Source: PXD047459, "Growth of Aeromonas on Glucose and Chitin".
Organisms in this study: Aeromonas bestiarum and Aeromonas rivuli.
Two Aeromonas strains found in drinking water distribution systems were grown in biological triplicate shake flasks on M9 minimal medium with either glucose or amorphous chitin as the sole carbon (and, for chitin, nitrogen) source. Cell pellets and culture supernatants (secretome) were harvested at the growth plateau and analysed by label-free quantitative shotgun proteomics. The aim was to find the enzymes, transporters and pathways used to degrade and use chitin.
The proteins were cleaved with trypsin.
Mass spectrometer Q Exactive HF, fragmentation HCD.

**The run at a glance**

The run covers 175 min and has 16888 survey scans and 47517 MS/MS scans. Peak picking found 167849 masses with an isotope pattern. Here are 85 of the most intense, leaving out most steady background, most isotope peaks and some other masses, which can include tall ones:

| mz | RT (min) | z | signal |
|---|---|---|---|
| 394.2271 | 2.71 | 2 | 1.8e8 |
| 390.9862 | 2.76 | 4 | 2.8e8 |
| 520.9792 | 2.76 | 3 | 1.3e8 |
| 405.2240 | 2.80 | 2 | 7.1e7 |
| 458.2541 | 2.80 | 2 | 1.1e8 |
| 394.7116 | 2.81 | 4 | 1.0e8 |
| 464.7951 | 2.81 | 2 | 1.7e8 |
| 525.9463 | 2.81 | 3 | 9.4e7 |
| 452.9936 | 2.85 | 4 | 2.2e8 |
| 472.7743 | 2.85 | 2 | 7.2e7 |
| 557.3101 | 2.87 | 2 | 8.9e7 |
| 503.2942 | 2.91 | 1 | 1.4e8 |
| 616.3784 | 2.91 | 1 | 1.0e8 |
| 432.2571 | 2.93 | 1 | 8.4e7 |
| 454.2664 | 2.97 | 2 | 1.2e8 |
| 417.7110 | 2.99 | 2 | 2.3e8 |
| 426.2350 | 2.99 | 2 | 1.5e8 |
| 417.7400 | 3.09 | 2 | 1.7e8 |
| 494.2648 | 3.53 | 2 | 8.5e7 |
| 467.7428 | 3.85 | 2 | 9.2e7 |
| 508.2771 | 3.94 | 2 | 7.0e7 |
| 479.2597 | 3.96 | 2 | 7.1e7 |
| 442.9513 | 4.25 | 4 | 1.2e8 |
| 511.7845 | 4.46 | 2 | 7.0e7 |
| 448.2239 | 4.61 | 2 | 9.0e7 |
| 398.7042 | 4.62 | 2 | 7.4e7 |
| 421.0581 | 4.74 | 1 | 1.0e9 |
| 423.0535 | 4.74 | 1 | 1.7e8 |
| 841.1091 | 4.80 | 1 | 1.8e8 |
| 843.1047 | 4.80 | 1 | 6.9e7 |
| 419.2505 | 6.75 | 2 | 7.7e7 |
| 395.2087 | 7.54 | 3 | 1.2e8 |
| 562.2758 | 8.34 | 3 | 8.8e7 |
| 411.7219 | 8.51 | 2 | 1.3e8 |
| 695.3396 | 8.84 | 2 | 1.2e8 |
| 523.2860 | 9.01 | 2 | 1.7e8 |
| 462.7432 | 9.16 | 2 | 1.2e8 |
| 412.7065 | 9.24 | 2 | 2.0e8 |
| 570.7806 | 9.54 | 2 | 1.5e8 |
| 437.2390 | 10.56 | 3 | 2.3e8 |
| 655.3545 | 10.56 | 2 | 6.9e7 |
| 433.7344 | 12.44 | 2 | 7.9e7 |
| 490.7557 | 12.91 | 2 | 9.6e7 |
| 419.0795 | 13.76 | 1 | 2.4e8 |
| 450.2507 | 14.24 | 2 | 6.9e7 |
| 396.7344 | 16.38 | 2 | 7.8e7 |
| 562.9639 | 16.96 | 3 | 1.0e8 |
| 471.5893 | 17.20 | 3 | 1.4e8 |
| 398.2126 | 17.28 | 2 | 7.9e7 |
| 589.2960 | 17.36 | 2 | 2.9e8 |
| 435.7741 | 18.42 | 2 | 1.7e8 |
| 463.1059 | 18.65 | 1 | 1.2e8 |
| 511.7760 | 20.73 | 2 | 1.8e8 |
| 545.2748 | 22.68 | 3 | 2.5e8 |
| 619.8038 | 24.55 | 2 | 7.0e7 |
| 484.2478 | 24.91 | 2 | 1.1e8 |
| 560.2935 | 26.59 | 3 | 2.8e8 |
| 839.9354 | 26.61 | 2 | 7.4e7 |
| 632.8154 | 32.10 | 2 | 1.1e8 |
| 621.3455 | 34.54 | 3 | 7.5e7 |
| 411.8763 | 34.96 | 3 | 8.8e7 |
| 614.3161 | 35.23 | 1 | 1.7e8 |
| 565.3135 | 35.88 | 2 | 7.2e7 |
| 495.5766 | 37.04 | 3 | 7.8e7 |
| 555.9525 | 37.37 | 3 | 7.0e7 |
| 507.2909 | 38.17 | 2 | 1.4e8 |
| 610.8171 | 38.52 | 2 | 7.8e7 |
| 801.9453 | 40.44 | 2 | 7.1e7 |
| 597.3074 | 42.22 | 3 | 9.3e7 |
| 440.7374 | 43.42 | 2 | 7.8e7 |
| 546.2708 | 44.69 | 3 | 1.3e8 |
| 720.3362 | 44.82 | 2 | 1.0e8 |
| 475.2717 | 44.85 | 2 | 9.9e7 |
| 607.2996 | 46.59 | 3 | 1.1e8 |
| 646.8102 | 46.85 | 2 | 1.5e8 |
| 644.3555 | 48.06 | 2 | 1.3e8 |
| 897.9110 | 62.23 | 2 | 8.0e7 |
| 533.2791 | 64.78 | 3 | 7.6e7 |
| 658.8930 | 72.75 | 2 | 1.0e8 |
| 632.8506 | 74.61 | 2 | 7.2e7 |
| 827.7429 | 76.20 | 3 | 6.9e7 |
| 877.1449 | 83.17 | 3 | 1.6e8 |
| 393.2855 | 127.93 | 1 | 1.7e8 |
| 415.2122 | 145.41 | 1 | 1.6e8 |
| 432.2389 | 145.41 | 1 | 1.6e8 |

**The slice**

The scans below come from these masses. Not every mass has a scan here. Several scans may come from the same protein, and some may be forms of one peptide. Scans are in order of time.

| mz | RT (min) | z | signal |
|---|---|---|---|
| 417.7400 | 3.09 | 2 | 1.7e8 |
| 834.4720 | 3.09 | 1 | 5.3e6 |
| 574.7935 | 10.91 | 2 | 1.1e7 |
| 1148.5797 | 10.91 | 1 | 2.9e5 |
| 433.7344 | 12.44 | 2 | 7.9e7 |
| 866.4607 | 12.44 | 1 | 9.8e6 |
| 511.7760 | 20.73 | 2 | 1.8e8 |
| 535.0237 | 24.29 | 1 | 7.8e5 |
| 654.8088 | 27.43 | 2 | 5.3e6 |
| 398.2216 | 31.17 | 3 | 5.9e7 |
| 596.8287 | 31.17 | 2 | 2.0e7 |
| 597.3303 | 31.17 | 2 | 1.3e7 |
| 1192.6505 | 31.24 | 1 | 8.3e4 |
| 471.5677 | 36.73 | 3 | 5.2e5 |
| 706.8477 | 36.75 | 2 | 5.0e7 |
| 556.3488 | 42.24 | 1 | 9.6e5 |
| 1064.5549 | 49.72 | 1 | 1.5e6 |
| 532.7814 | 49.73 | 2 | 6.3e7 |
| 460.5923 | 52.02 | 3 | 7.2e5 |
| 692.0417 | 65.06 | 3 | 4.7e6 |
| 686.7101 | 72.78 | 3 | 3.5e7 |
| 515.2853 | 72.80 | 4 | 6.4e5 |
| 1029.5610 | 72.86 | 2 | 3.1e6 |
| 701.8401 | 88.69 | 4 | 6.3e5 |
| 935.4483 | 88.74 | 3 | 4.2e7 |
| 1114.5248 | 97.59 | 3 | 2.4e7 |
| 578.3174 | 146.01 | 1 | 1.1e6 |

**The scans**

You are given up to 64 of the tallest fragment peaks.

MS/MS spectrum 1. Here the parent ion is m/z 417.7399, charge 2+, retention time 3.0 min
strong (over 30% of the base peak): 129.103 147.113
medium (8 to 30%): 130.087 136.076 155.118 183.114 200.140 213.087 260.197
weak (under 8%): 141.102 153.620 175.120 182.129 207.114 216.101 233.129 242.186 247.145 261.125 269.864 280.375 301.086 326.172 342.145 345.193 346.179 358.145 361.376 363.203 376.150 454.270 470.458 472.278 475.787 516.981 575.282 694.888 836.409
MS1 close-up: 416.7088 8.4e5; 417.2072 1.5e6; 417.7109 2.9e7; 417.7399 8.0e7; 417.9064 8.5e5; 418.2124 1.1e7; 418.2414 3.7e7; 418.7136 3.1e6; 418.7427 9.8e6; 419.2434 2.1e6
ID: KAYPDLK
Probability: 0.95
Protein: chitinase (OB935_18850, A0ABT7Q3G8, Aeromonas bestiarum)
Peak identities:
mz,ion
129.103,y1-H2O
147.113,y1
260.197,y2
130.087,y1-NH3
136.076,Y immonium
183.114,b2-NH3
213.087,internal PD
200.140,b2
242.186,y2-H2O
376.150,internal YPD
472.278,y4
326.172,internal PDL
363.203,b3
345.193,b3-H2O
182.129,b2-H2O
454.270,y4-H2O
575.282,b5
261.125,internal YP
233.129,internal YP-CO
346.179,b3-NH3

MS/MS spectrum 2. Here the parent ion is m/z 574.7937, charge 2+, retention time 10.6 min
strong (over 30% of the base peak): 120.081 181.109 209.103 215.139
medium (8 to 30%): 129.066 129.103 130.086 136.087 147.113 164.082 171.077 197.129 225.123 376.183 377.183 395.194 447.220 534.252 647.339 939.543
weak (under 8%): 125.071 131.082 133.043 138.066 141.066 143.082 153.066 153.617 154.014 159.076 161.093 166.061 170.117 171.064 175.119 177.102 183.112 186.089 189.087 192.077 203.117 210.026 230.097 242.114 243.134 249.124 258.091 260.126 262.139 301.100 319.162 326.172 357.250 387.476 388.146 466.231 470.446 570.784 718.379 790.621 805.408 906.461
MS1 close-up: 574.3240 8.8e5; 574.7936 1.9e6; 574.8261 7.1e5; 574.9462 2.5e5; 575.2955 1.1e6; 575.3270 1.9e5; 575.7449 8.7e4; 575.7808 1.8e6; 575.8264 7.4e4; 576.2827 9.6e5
ID: ELTSAISAGGDK
Probability: 0.99
Protein: chitinase (OB935_18850, A0ABT7Q3G8, Aeromonas bestiarum)
Peak identities:
mz,ion
215.139,a2
534.252,y6
129.103,y1-H2O
147.113,y1
130.086,y1-NH3
376.183,y4
647.339,y7
225.123,b2-H2O
447.220,y5
326.172,b3-H2O
243.134,b2
718.379,y8
805.408,y9
319.162,y3
906.461,y10
242.114,internal TSA-H2O
262.139,y2
260.126,internal TSA
186.089,internal AGG

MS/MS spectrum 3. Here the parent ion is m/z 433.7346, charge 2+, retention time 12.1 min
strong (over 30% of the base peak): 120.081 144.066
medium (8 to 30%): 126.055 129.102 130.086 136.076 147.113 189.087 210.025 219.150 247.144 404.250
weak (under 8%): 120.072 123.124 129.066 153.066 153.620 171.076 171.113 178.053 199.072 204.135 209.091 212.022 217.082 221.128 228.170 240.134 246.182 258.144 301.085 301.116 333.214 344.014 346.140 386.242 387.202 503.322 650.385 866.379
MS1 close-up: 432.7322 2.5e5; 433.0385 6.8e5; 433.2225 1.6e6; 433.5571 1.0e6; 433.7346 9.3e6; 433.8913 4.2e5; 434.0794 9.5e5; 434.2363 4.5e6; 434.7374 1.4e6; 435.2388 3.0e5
ID: DTFVASVK
Probability: 0.99
Protein: chitinase (OB935_18850, A0ABT7Q3G8, Aeromonas bestiarum)
Peak identities:
mz,ion
120.081,F immonium
189.087,a2
147.113,y1
129.102,y1-H2O
130.086,y1-NH3
404.250,y4
219.150,internal FV-CO
247.144,internal FV
199.072,b2-H2O
217.082,b2
503.322,y5
650.385,y6
240.134,internal VAS-H2O
246.182,y2
333.214,y3
258.144,internal VAS
171.113,internal VA
228.170,y2-H2O
346.140,b3-H2O
386.242,y4-H2O

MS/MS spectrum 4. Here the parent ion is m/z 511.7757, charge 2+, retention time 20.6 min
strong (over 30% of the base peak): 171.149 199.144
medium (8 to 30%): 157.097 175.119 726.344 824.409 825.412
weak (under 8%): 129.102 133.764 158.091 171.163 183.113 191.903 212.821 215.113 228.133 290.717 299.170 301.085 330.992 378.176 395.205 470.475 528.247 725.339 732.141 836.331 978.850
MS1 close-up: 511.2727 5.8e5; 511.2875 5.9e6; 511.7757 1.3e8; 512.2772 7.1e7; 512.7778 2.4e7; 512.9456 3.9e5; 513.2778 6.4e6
ID: VVVGAAMYGR
Probability: 0.65
Runners-up: another sequence or form (0.35)
Protein: chitinase (OB935_18850, A0ABT7Q3G8, Aeromonas bestiarum), if the peptide is right
Peak identities:
mz,ion
171.149,a2
199.144,b2
157.097,internal VG
824.409,y8
175.119,y1
228.133,internal VGA
129.102,internal VG-CO
725.339,y7
378.176,y3-NH3
158.091,y1-NH3
395.205,y3
215.113,y2-NH3
299.170,internal VGAA

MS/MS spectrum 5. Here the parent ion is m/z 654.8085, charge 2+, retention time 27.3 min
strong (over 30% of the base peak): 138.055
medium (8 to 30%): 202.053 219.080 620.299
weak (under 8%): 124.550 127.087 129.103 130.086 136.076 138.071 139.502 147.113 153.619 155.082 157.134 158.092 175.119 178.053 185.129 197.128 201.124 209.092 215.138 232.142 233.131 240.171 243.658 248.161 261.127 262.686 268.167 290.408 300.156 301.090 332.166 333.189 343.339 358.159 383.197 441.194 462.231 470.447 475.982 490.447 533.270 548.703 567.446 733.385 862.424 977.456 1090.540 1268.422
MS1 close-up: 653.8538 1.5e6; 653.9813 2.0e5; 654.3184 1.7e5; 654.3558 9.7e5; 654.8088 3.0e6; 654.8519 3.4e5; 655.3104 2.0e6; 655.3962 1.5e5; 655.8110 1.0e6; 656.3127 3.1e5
ID: AM[+15.9949]LDELSAETGR
Probability: 0.99
Protein: chitinase (OB935_18850, A0ABT7Q3G8, Aeromonas bestiarum)
Peak identities:
mz,ion
219.080,b2
620.299,y6
155.082,b2-CH4SO
1090.540,y10
333.189,y3
862.424,y8
733.385,y7
175.119,y1
977.456,y9
533.270,y5
158.092,y1-NH3
268.167,b3-CH4SO
232.142,y2
462.231,y4
332.166,b3
358.159,internal LDE

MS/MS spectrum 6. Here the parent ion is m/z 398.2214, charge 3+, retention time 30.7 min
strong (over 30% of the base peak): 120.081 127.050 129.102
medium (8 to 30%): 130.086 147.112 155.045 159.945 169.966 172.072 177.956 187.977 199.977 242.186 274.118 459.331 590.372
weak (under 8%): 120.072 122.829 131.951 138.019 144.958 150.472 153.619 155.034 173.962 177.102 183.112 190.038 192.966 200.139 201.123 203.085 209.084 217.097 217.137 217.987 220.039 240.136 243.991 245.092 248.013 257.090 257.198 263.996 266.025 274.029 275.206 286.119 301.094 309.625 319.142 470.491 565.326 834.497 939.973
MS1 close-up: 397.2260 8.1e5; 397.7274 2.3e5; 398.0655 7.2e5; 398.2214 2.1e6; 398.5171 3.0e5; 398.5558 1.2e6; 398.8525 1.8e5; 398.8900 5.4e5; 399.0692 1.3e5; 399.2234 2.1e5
ID: GNFGNLMALKK
Probability: 0.99
Protein: chitinase (OB935_18850, A0ABT7Q3G8, Aeromonas bestiarum)
Peak identities:
mz,ion
120.081,F immonium
129.102,y1-H2O
172.072,b2
155.045,b2-NH3
130.086,y1-NH3
147.112,y1
459.331,y4
590.372,y5
275.206,y2
319.142,b3
257.198,y2-H2O

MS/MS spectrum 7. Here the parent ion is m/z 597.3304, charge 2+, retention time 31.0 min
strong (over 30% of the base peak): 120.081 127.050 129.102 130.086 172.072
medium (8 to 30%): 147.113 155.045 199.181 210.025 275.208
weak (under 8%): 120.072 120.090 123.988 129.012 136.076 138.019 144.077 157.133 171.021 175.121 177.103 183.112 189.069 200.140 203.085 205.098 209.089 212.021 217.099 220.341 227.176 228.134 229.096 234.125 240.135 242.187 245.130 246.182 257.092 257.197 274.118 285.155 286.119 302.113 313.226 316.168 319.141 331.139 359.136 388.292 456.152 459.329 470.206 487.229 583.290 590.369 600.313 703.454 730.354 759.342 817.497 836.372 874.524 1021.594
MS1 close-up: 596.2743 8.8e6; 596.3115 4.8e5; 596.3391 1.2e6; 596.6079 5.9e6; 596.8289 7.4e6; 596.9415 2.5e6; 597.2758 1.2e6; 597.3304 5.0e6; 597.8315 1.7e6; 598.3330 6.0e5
ID: GNFGNLMALKK via the M+1 peak
Probability: 0.99
Protein: chitinase (OB935_18850, A0ABT7Q3G8, Aeromonas bestiarum)
Peak identities:
mz,ion
120.081,F immonium
129.102,y1-H2O
172.072,b2
130.086,y1-NH3
147.113,y1
155.045,b2-NH3
275.208,y2
242.187,internal LK
319.141,b3
874.524,y8
316.168,internal LMA
459.329,y4
590.369,y5
257.197,y2-H2O
245.130,internal LM
302.113,b3-NH3
285.155,internal GNL
388.292,y3
200.140,internal NL-CO
203.085,internal MA
205.098,internal FG
228.134,internal NL
359.136,b4-NH3
144.077,a2
703.454,y6
817.497,y7
177.103,internal FG-CO
313.226,internal ALK
1021.594,y9

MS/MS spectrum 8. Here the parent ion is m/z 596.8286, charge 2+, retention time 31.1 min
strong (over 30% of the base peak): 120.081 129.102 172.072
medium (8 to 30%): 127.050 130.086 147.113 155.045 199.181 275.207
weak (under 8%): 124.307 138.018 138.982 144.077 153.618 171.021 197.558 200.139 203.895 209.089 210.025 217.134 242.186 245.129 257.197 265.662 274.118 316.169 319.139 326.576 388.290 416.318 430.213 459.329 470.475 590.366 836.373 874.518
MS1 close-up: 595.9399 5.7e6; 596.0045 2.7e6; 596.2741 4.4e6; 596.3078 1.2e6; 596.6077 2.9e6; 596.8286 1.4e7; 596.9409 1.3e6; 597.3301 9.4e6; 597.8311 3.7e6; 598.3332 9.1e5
The same neutral mass as scan 6, at another charge and at about the same time. The peaks in common include that scan's b2, b3, y1, y2, y4 and y5.
ID: GNFGNLMALKK
Probability: 0.99
Protein: chitinase (OB935_18850, A0ABT7Q3G8, Aeromonas bestiarum)
Peak identities:
mz,ion
120.081,F immonium
129.102,y1-H2O
172.072,b2
130.086,y1-NH3
147.113,y1
155.045,b2-NH3
275.207,y2
245.129,internal LM
319.139,b3
590.366,y5
874.518,y8
459.329,y4
388.290,y3
316.169,internal LMA
242.186,internal LK
144.077,a2
257.197,y2-H2O
430.213,internal NLMA

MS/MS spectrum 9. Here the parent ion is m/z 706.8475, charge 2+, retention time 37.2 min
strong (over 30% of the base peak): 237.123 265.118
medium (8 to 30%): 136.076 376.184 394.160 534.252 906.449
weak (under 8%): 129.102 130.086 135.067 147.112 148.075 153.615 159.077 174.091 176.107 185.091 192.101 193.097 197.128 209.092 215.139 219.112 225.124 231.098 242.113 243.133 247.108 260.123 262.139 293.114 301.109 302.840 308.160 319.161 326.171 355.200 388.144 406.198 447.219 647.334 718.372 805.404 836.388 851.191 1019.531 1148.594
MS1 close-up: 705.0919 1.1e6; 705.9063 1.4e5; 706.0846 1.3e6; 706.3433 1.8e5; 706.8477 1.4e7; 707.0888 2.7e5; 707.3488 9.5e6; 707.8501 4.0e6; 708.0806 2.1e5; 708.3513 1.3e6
Against scan 2, the neutral mass is about 264.11 Da heavier. The peaks in common include scan 2's y3, y4, y5, y6, y7, y8, y9 and y10.
ID: TYELTSAISAGGDK
Probability: 0.99
Protein: chitinase (OB935_18850, A0ABT7Q3G8, Aeromonas bestiarum)
Peak identities:
mz,ion
237.123,a2
265.118,b2
136.076,Y immonium
534.252,y6
394.160,b3
376.184,y4
906.449,y10
447.219,y5
129.102,y1-H2O
215.139,internal LT
647.334,y7
293.114,internal YE
805.404,y9
147.112,y1
718.372,y8
130.086,y1-NH3
319.161,y3
242.113,internal TSA-H2O
197.128,internal LT-H2O
225.124,internal EL-H2O
159.077,internal SA
1019.531,y11
262.139,y2
247.108,b2-H2O
406.198,internal YEL
260.123,internal TSA
243.133,internal EL

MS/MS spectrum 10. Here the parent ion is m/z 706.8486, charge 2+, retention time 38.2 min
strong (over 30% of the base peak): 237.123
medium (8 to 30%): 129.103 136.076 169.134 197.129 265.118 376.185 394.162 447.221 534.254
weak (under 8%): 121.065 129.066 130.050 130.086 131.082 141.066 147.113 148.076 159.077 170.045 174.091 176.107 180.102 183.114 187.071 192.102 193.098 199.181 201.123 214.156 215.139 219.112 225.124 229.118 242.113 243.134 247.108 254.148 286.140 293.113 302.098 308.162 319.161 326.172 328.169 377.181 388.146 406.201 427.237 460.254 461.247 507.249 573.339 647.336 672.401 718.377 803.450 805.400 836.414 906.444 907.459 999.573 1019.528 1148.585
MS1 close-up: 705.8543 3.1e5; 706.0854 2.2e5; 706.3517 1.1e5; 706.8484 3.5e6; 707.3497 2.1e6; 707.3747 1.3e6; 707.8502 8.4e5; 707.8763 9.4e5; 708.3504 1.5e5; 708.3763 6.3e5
Same precursor as scan 9. The peaks in common include scan 9's y4, y5, y6, y7, y8, y9, y10 and y11.
ID: TYELTSAISAGGDK
Probability: 0.99
Protein: chitinase (OB935_18850, A0ABT7Q3G8, Aeromonas bestiarum)
Peak identities:
mz,ion
237.123,a2
265.118,b2
136.076,Y immonium
534.254,y6
129.103,y1-H2O
376.185,y4
197.129,internal LT-H2O
394.162,b3
447.221,y5
293.113,internal YE
906.444,y10
805.400,y9
215.139,internal LT
647.336,y7
147.113,y1
183.114,internal IS-H2O
718.377,y8
201.123,internal IS
225.124,internal EL-H2O
130.086,y1-NH3
319.161,y3
247.108,b2-H2O
1019.528,y11
141.066,internal SA-H2O
159.077,internal SA
129.066,internal AG
243.134,internal EL
1148.585,y12
507.249,b4
131.082,internal SA-CO
406.201,internal YEL

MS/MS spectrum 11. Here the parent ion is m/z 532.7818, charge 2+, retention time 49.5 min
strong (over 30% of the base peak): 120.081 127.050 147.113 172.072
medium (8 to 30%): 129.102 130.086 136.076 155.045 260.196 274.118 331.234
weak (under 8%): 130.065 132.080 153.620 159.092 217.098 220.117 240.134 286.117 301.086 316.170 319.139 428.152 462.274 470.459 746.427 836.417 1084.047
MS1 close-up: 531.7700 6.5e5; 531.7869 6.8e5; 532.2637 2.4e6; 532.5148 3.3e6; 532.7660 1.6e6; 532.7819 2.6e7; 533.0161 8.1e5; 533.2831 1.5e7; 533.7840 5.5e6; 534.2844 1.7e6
Relative to scan 6, the neutral mass is about 128.09 Da lighter. Recurring here: scan 6's b2, b3 and y1. Moved by the same mass: scan 6's y4 to 331.234 (y3 here), y5 to 462.274 (y4 here).
ID: GNFGNLMALK
Probability: 0.99
Protein: chitinase (OB935_18850, A0ABT7Q3G8, Aeromonas bestiarum)
Peak identities:
mz,ion
120.081,F immonium
172.072,b2
147.113,y1
129.102,y1-H2O
130.086,y1-NH3
155.045,b2-NH3
331.234,y3
260.196,y2
746.427,y7
462.274,y4
316.170,internal LMA
319.139,b3

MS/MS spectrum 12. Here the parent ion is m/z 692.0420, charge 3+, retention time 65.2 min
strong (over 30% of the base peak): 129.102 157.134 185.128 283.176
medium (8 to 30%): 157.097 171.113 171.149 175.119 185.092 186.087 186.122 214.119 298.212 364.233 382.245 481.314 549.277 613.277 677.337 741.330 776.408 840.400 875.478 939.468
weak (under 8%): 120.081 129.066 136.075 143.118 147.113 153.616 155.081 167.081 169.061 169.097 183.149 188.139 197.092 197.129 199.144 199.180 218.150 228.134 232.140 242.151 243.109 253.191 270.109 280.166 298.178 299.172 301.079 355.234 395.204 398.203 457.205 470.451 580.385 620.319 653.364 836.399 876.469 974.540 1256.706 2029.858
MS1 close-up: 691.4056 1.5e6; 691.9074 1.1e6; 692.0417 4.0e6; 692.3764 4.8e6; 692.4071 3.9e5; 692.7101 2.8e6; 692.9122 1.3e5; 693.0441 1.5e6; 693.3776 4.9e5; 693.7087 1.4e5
ID: ALLGQGVDPGKVVVGAAM[+15.9949]YGR
Probability: 0.99
Protein: chitinase (OB935_18850, A0ABT7Q3G8, Aeromonas bestiarum)
Peak identities:
mz,ion
157.134,a2
185.128,b2
283.176,internal PGK
677.337,y7-CH4SO
382.245,internal PGKV
776.408,y8-CH4SO
840.400,y8
741.330,y7
481.314,internal PGKVV
175.119,y1
613.277,y5
549.277,y5-CH4SO
875.478,y9-CH4SO
298.212,b3
939.468,y9
299.172,internal LGQ
395.204,y3
1256.706,y13-CH4SO
398.203,internal DPGK
620.319,y6-CH4SO
580.385,internal PGKVVV
232.140,y2
228.134,internal VGA
355.234,b4
974.540,y10-CH4SO
243.109,internal GQG
136.075,Y immonium
270.109,internal DPG

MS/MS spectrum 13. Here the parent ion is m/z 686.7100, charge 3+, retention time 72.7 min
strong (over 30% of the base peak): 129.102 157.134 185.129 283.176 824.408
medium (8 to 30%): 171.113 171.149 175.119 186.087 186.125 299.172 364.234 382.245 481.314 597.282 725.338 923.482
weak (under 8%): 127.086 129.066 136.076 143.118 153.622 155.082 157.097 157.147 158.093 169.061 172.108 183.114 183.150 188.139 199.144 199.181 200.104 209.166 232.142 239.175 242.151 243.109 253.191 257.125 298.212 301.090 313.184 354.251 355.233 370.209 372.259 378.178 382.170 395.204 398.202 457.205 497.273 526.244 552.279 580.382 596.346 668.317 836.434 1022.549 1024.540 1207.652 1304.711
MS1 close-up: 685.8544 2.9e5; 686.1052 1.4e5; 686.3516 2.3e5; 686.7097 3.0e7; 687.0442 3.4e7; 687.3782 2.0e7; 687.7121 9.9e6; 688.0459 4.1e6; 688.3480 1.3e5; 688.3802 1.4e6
Against scan 12, the neutral mass is about 16.00 Da lighter. The peaks in common include that scan's b2, b3, b4, y1, y2 and y3. Moved by the same mass: scan 12's y5 to 597.282, y7 to 725.338, y8 to 824.408, y9 to 923.482.
ID: ALLGQGVDPGKVVVGAAMYGR
Probability: 0.99
Protein: chitinase (OB935_18850, A0ABT7Q3G8, Aeromonas bestiarum)
Peak identities:
mz,ion
157.134,a2
129.102,internal GV-CO
185.129,b2
283.176,internal PGK
824.408,y8
725.338,y7
382.245,internal PGKV
923.482,y9
171.149,internal VV-CO
481.314,internal PGKVV
186.087,internal GQ
186.125,internal GK
597.282,y5
175.119,y1
299.172,internal LGQ
171.113,internal LG
580.382,internal PGKVVV
1022.549,y10
526.244,y4
668.317,y6
398.202,internal DPGK
1304.711,y13
298.212,b3
157.097,internal GV
158.093,y1-NH3
395.204,y3
378.178,y3-NH3
232.142,y2
243.109,internal GQG
136.076,Y immonium
199.144,internal VV
129.066,internal GA
155.082,internal PG
200.104,internal GAA
143.118,internal LG-CO
355.233,b4
1207.652,y12
127.086,internal PG-CO

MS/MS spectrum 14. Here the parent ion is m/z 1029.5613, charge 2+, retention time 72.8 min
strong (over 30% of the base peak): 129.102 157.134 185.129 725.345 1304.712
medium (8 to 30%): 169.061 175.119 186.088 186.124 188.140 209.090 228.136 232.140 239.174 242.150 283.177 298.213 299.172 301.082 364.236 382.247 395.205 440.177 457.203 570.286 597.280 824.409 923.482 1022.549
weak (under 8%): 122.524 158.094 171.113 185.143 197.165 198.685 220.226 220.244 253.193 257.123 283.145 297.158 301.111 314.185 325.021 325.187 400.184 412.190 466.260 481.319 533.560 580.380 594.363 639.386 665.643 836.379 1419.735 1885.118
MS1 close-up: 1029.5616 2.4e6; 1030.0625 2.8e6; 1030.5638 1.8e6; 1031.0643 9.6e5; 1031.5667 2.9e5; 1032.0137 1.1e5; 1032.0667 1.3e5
Same neutral mass as scan 13, at another charge and at about the same time. Recurring here: scan 13's y2, y3, y5, y7, y8, y9, y10 and y13.
ID: ALLGQGVDPGKVVVGAAMYGR
Probability: 0.99
Protein: chitinase (OB935_18850, A0ABT7Q3G8, Aeromonas bestiarum)
Peak identities:
mz,ion
1304.712,y13
185.129,b2
157.134,a2
725.345,y7
283.177,internal PGK
923.482,y9
824.409,y8
299.172,internal LGQ
186.088,internal GQ
1022.549,y10
232.140,y2
298.213,b3
175.119,y1
382.247,internal PGKV
186.124,internal GK
597.280,y5
395.205,y3
228.136,internal VGA
1419.735,y14
171.113,internal LG
639.386,b7
400.184,internal QGVD
466.260,b5-NH3
580.380,internal PGKVVV
158.094,y1-NH3

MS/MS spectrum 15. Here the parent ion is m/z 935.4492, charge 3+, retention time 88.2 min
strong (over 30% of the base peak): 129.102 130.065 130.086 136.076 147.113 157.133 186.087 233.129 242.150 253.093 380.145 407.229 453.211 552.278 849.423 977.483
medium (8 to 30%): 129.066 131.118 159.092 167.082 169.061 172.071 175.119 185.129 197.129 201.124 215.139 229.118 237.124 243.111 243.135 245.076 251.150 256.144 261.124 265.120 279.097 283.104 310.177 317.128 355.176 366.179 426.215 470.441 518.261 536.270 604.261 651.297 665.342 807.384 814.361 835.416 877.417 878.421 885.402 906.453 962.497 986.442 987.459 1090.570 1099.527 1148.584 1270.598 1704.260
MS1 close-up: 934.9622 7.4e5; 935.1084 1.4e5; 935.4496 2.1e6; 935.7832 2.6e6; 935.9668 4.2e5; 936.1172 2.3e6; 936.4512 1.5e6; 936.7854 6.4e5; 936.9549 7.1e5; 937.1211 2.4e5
ID: VSIHDPWAAIQMGQGNLTAYDEPYK
Probability: 0.99
Protein: chitinase (OB935_18850, A0ABT7Q3G8, Aeromonas bestiarum)
Peak identities:
mz,ion
407.229,y3
136.076,Y immonium
129.102,y1-H2O
552.278,b5
147.113,y1
977.483,b9
130.086,y1-NH3
453.211,internal SIHD
518.261,y4-H2O
536.270,y4
159.092,W immonium
814.361,y6
986.442,y8
317.128,internal QMG
1270.598,y11
310.177,y2
651.297,y5
885.402,y7
366.179,internal IHD
355.176,internal PWA
426.215,internal PWAA
835.416,b7
1099.527,y9
906.453,b8
1090.570,b10

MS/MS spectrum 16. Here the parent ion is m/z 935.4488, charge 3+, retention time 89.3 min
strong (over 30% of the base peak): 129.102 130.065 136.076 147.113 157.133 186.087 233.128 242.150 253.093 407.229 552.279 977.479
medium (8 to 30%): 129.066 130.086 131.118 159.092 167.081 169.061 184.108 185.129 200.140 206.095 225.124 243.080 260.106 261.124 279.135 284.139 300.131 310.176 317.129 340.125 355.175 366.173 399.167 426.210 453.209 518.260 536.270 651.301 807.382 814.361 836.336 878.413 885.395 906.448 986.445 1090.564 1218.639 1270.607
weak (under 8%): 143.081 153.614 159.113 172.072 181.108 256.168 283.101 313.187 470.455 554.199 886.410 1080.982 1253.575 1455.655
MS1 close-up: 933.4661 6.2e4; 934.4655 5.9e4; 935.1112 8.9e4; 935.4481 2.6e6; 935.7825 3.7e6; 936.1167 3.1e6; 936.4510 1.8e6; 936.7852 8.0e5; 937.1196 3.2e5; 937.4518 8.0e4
The same precursor as scan 15. Shared peaks include that scan's y2, y3, y4, y5, y6, y7, y8 and y11.
ID: VSIHDPWAAIQMGQGNLTAYDEPYK
Probability: 0.99
Protein: chitinase (OB935_18850, A0ABT7Q3G8, Aeromonas bestiarum)
Peak identities:
mz,ion
407.229,y3
253.093,internal HD
129.102,y1-H2O
147.113,y1
157.133,internal AI-CO
552.279,b5
242.150,internal IQ
233.128,internal PY-CO
136.076,Y immonium
977.479,b9
186.087,internal GQ
518.260,y4-H2O
261.124,internal PY
130.086,y1-NH3
310.176,y2
986.445,y8
536.270,y4
159.092,W immonium
284.139,internal PW
885.395,y7
814.361,y6
355.175,internal PWA
426.210,internal PWAA
317.129,internal QMG
185.129,internal AI
906.448,b8
1270.607,y11
453.209,internal SIHD
260.106,internal QM
1218.639,b11
300.131,internal QGN
399.167,y6-NH3²⁺
651.301,y5
1090.564,b10
313.187,internal AIQ
1455.655,y13
172.072,internal GN
1253.575,y11-NH3
256.168,internal AAI
143.081,internal AA
159.113,a2

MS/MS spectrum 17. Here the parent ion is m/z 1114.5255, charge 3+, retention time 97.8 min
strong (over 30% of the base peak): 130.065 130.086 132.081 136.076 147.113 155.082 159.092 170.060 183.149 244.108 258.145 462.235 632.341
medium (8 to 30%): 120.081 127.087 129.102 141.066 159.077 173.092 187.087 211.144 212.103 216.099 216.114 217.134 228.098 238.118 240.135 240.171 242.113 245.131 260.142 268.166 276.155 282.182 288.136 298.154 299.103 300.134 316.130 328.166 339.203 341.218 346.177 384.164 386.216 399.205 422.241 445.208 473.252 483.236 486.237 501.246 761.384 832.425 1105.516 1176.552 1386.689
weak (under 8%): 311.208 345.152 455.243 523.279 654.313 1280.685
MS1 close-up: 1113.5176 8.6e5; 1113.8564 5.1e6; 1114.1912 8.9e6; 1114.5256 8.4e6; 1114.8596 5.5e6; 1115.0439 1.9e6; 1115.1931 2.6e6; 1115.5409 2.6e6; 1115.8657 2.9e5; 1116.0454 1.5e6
ID: GWTGVSGYQGNNPFTGTATGPIAGSEAEGIWEK via the M+2 peak
Probability: 0.85
Runners-up: another sequence or form (0.15)
Protein: chitinase (OB935_18850, A0ABT7Q3G8, Aeromonas bestiarum)
Peak identities:
mz,ion
183.149,internal PI-CO
462.235,y3
159.092,W immonium
147.113,y1
155.082,internal GP
632.341,y5
258.145,y2-H2O
130.086,y1-NH3
244.108,b2
136.076,Y immonium
129.102,y1-H2O
211.144,internal PI
1105.516,y10
1176.552,y11
276.155,y2
217.134,internal PF-CO
288.136,internal WT
127.087,internal GP-CO
316.130,internal WE
486.237,internal EGIW
159.077,internal TG
384.164,b4-H2O
473.252,a5
120.081,F immonium
212.103,internal NP
501.246,b5
216.114,a2
832.425,y7
282.182,internal PIA
245.131,internal PF
761.384,y6
268.166,internal GPI
483.236,b5-H2O
445.208,y3-NH3
1386.689,y13
328.166,internal PFT-H2O
216.099,internal AGS
339.203,internal GPIA
141.066,internal TG-H2O
346.177,internal PFT
173.092,internal TA
345.152,b3

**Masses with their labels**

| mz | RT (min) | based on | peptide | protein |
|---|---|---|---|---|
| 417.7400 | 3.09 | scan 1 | KAYPDLK | chitinase (A0ABT7Q3G8) |
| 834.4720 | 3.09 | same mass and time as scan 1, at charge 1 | KAYPDLK | chitinase (A0ABT7Q3G8) |
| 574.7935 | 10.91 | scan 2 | ELTSAISAGGDK | chitinase (A0ABT7Q3G8) |
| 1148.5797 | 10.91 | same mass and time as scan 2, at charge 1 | ELTSAISAGGDK | chitinase (A0ABT7Q3G8) |
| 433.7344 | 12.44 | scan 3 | DTFVASVK | chitinase (A0ABT7Q3G8) |
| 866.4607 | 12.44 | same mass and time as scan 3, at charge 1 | DTFVASVK | chitinase (A0ABT7Q3G8) |
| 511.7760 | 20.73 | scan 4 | VVVGAAMYGR (uncertain) | chitinase (A0ABT7Q3G8), if the peptide is right |
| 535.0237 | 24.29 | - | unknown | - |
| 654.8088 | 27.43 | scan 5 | AM[+15.9949]LDELSAETGR | chitinase (A0ABT7Q3G8) |
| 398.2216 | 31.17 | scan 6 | GNFGNLMALKK | chitinase (A0ABT7Q3G8) |
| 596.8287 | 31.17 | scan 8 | GNFGNLMALKK | chitinase (A0ABT7Q3G8) |
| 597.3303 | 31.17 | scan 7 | GNFGNLMALKK via the M+1 peak | chitinase (A0ABT7Q3G8) |
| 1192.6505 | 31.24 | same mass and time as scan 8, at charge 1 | GNFGNLMALKK | chitinase (A0ABT7Q3G8) |
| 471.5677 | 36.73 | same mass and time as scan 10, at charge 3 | TYELTSAISAGGDK | chitinase (A0ABT7Q3G8) |
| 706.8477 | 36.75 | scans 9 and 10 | TYELTSAISAGGDK | chitinase (A0ABT7Q3G8) |
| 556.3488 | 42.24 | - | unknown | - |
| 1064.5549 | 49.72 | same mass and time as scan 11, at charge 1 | GNFGNLMALK | chitinase (A0ABT7Q3G8) |
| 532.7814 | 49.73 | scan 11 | GNFGNLMALK | chitinase (A0ABT7Q3G8) |
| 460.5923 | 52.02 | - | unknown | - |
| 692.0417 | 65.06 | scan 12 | ALLGQGVDPGKVVVGAAM[+15.9949]YGR | chitinase (A0ABT7Q3G8) |
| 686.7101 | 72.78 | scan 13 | ALLGQGVDPGKVVVGAAMYGR | chitinase (A0ABT7Q3G8) |
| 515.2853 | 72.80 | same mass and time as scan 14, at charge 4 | ALLGQGVDPGKVVVGAAMYGR | chitinase (A0ABT7Q3G8) |
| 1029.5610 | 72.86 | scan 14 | ALLGQGVDPGKVVVGAAMYGR | chitinase (A0ABT7Q3G8) |
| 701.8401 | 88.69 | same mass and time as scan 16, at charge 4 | VSIHDPWAAIQMGQGNLTAYDEPYK | chitinase (A0ABT7Q3G8) |
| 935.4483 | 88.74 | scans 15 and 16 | VSIHDPWAAIQMGQGNLTAYDEPYK | chitinase (A0ABT7Q3G8) |
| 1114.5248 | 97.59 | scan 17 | GWTGVSGYQGNNPFTGTATGPIAGSEAEGIWEK via the M+2 peak | chitinase (A0ABT7Q3G8) |
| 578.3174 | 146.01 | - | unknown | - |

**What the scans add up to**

- Scans 1, 2, 3, 5, 6, 7, 8, 9, 10, 11, 12, 13, 14, 15, 16 and 17: 10 peptides of chitinase (OB935_18850, A0ABT7Q3G8, Aeromonas bestiarum). These scans cover residues 226-267, 291-298, 344-369 and 426-479 of its 870 residues. Scan 4 may belong here too.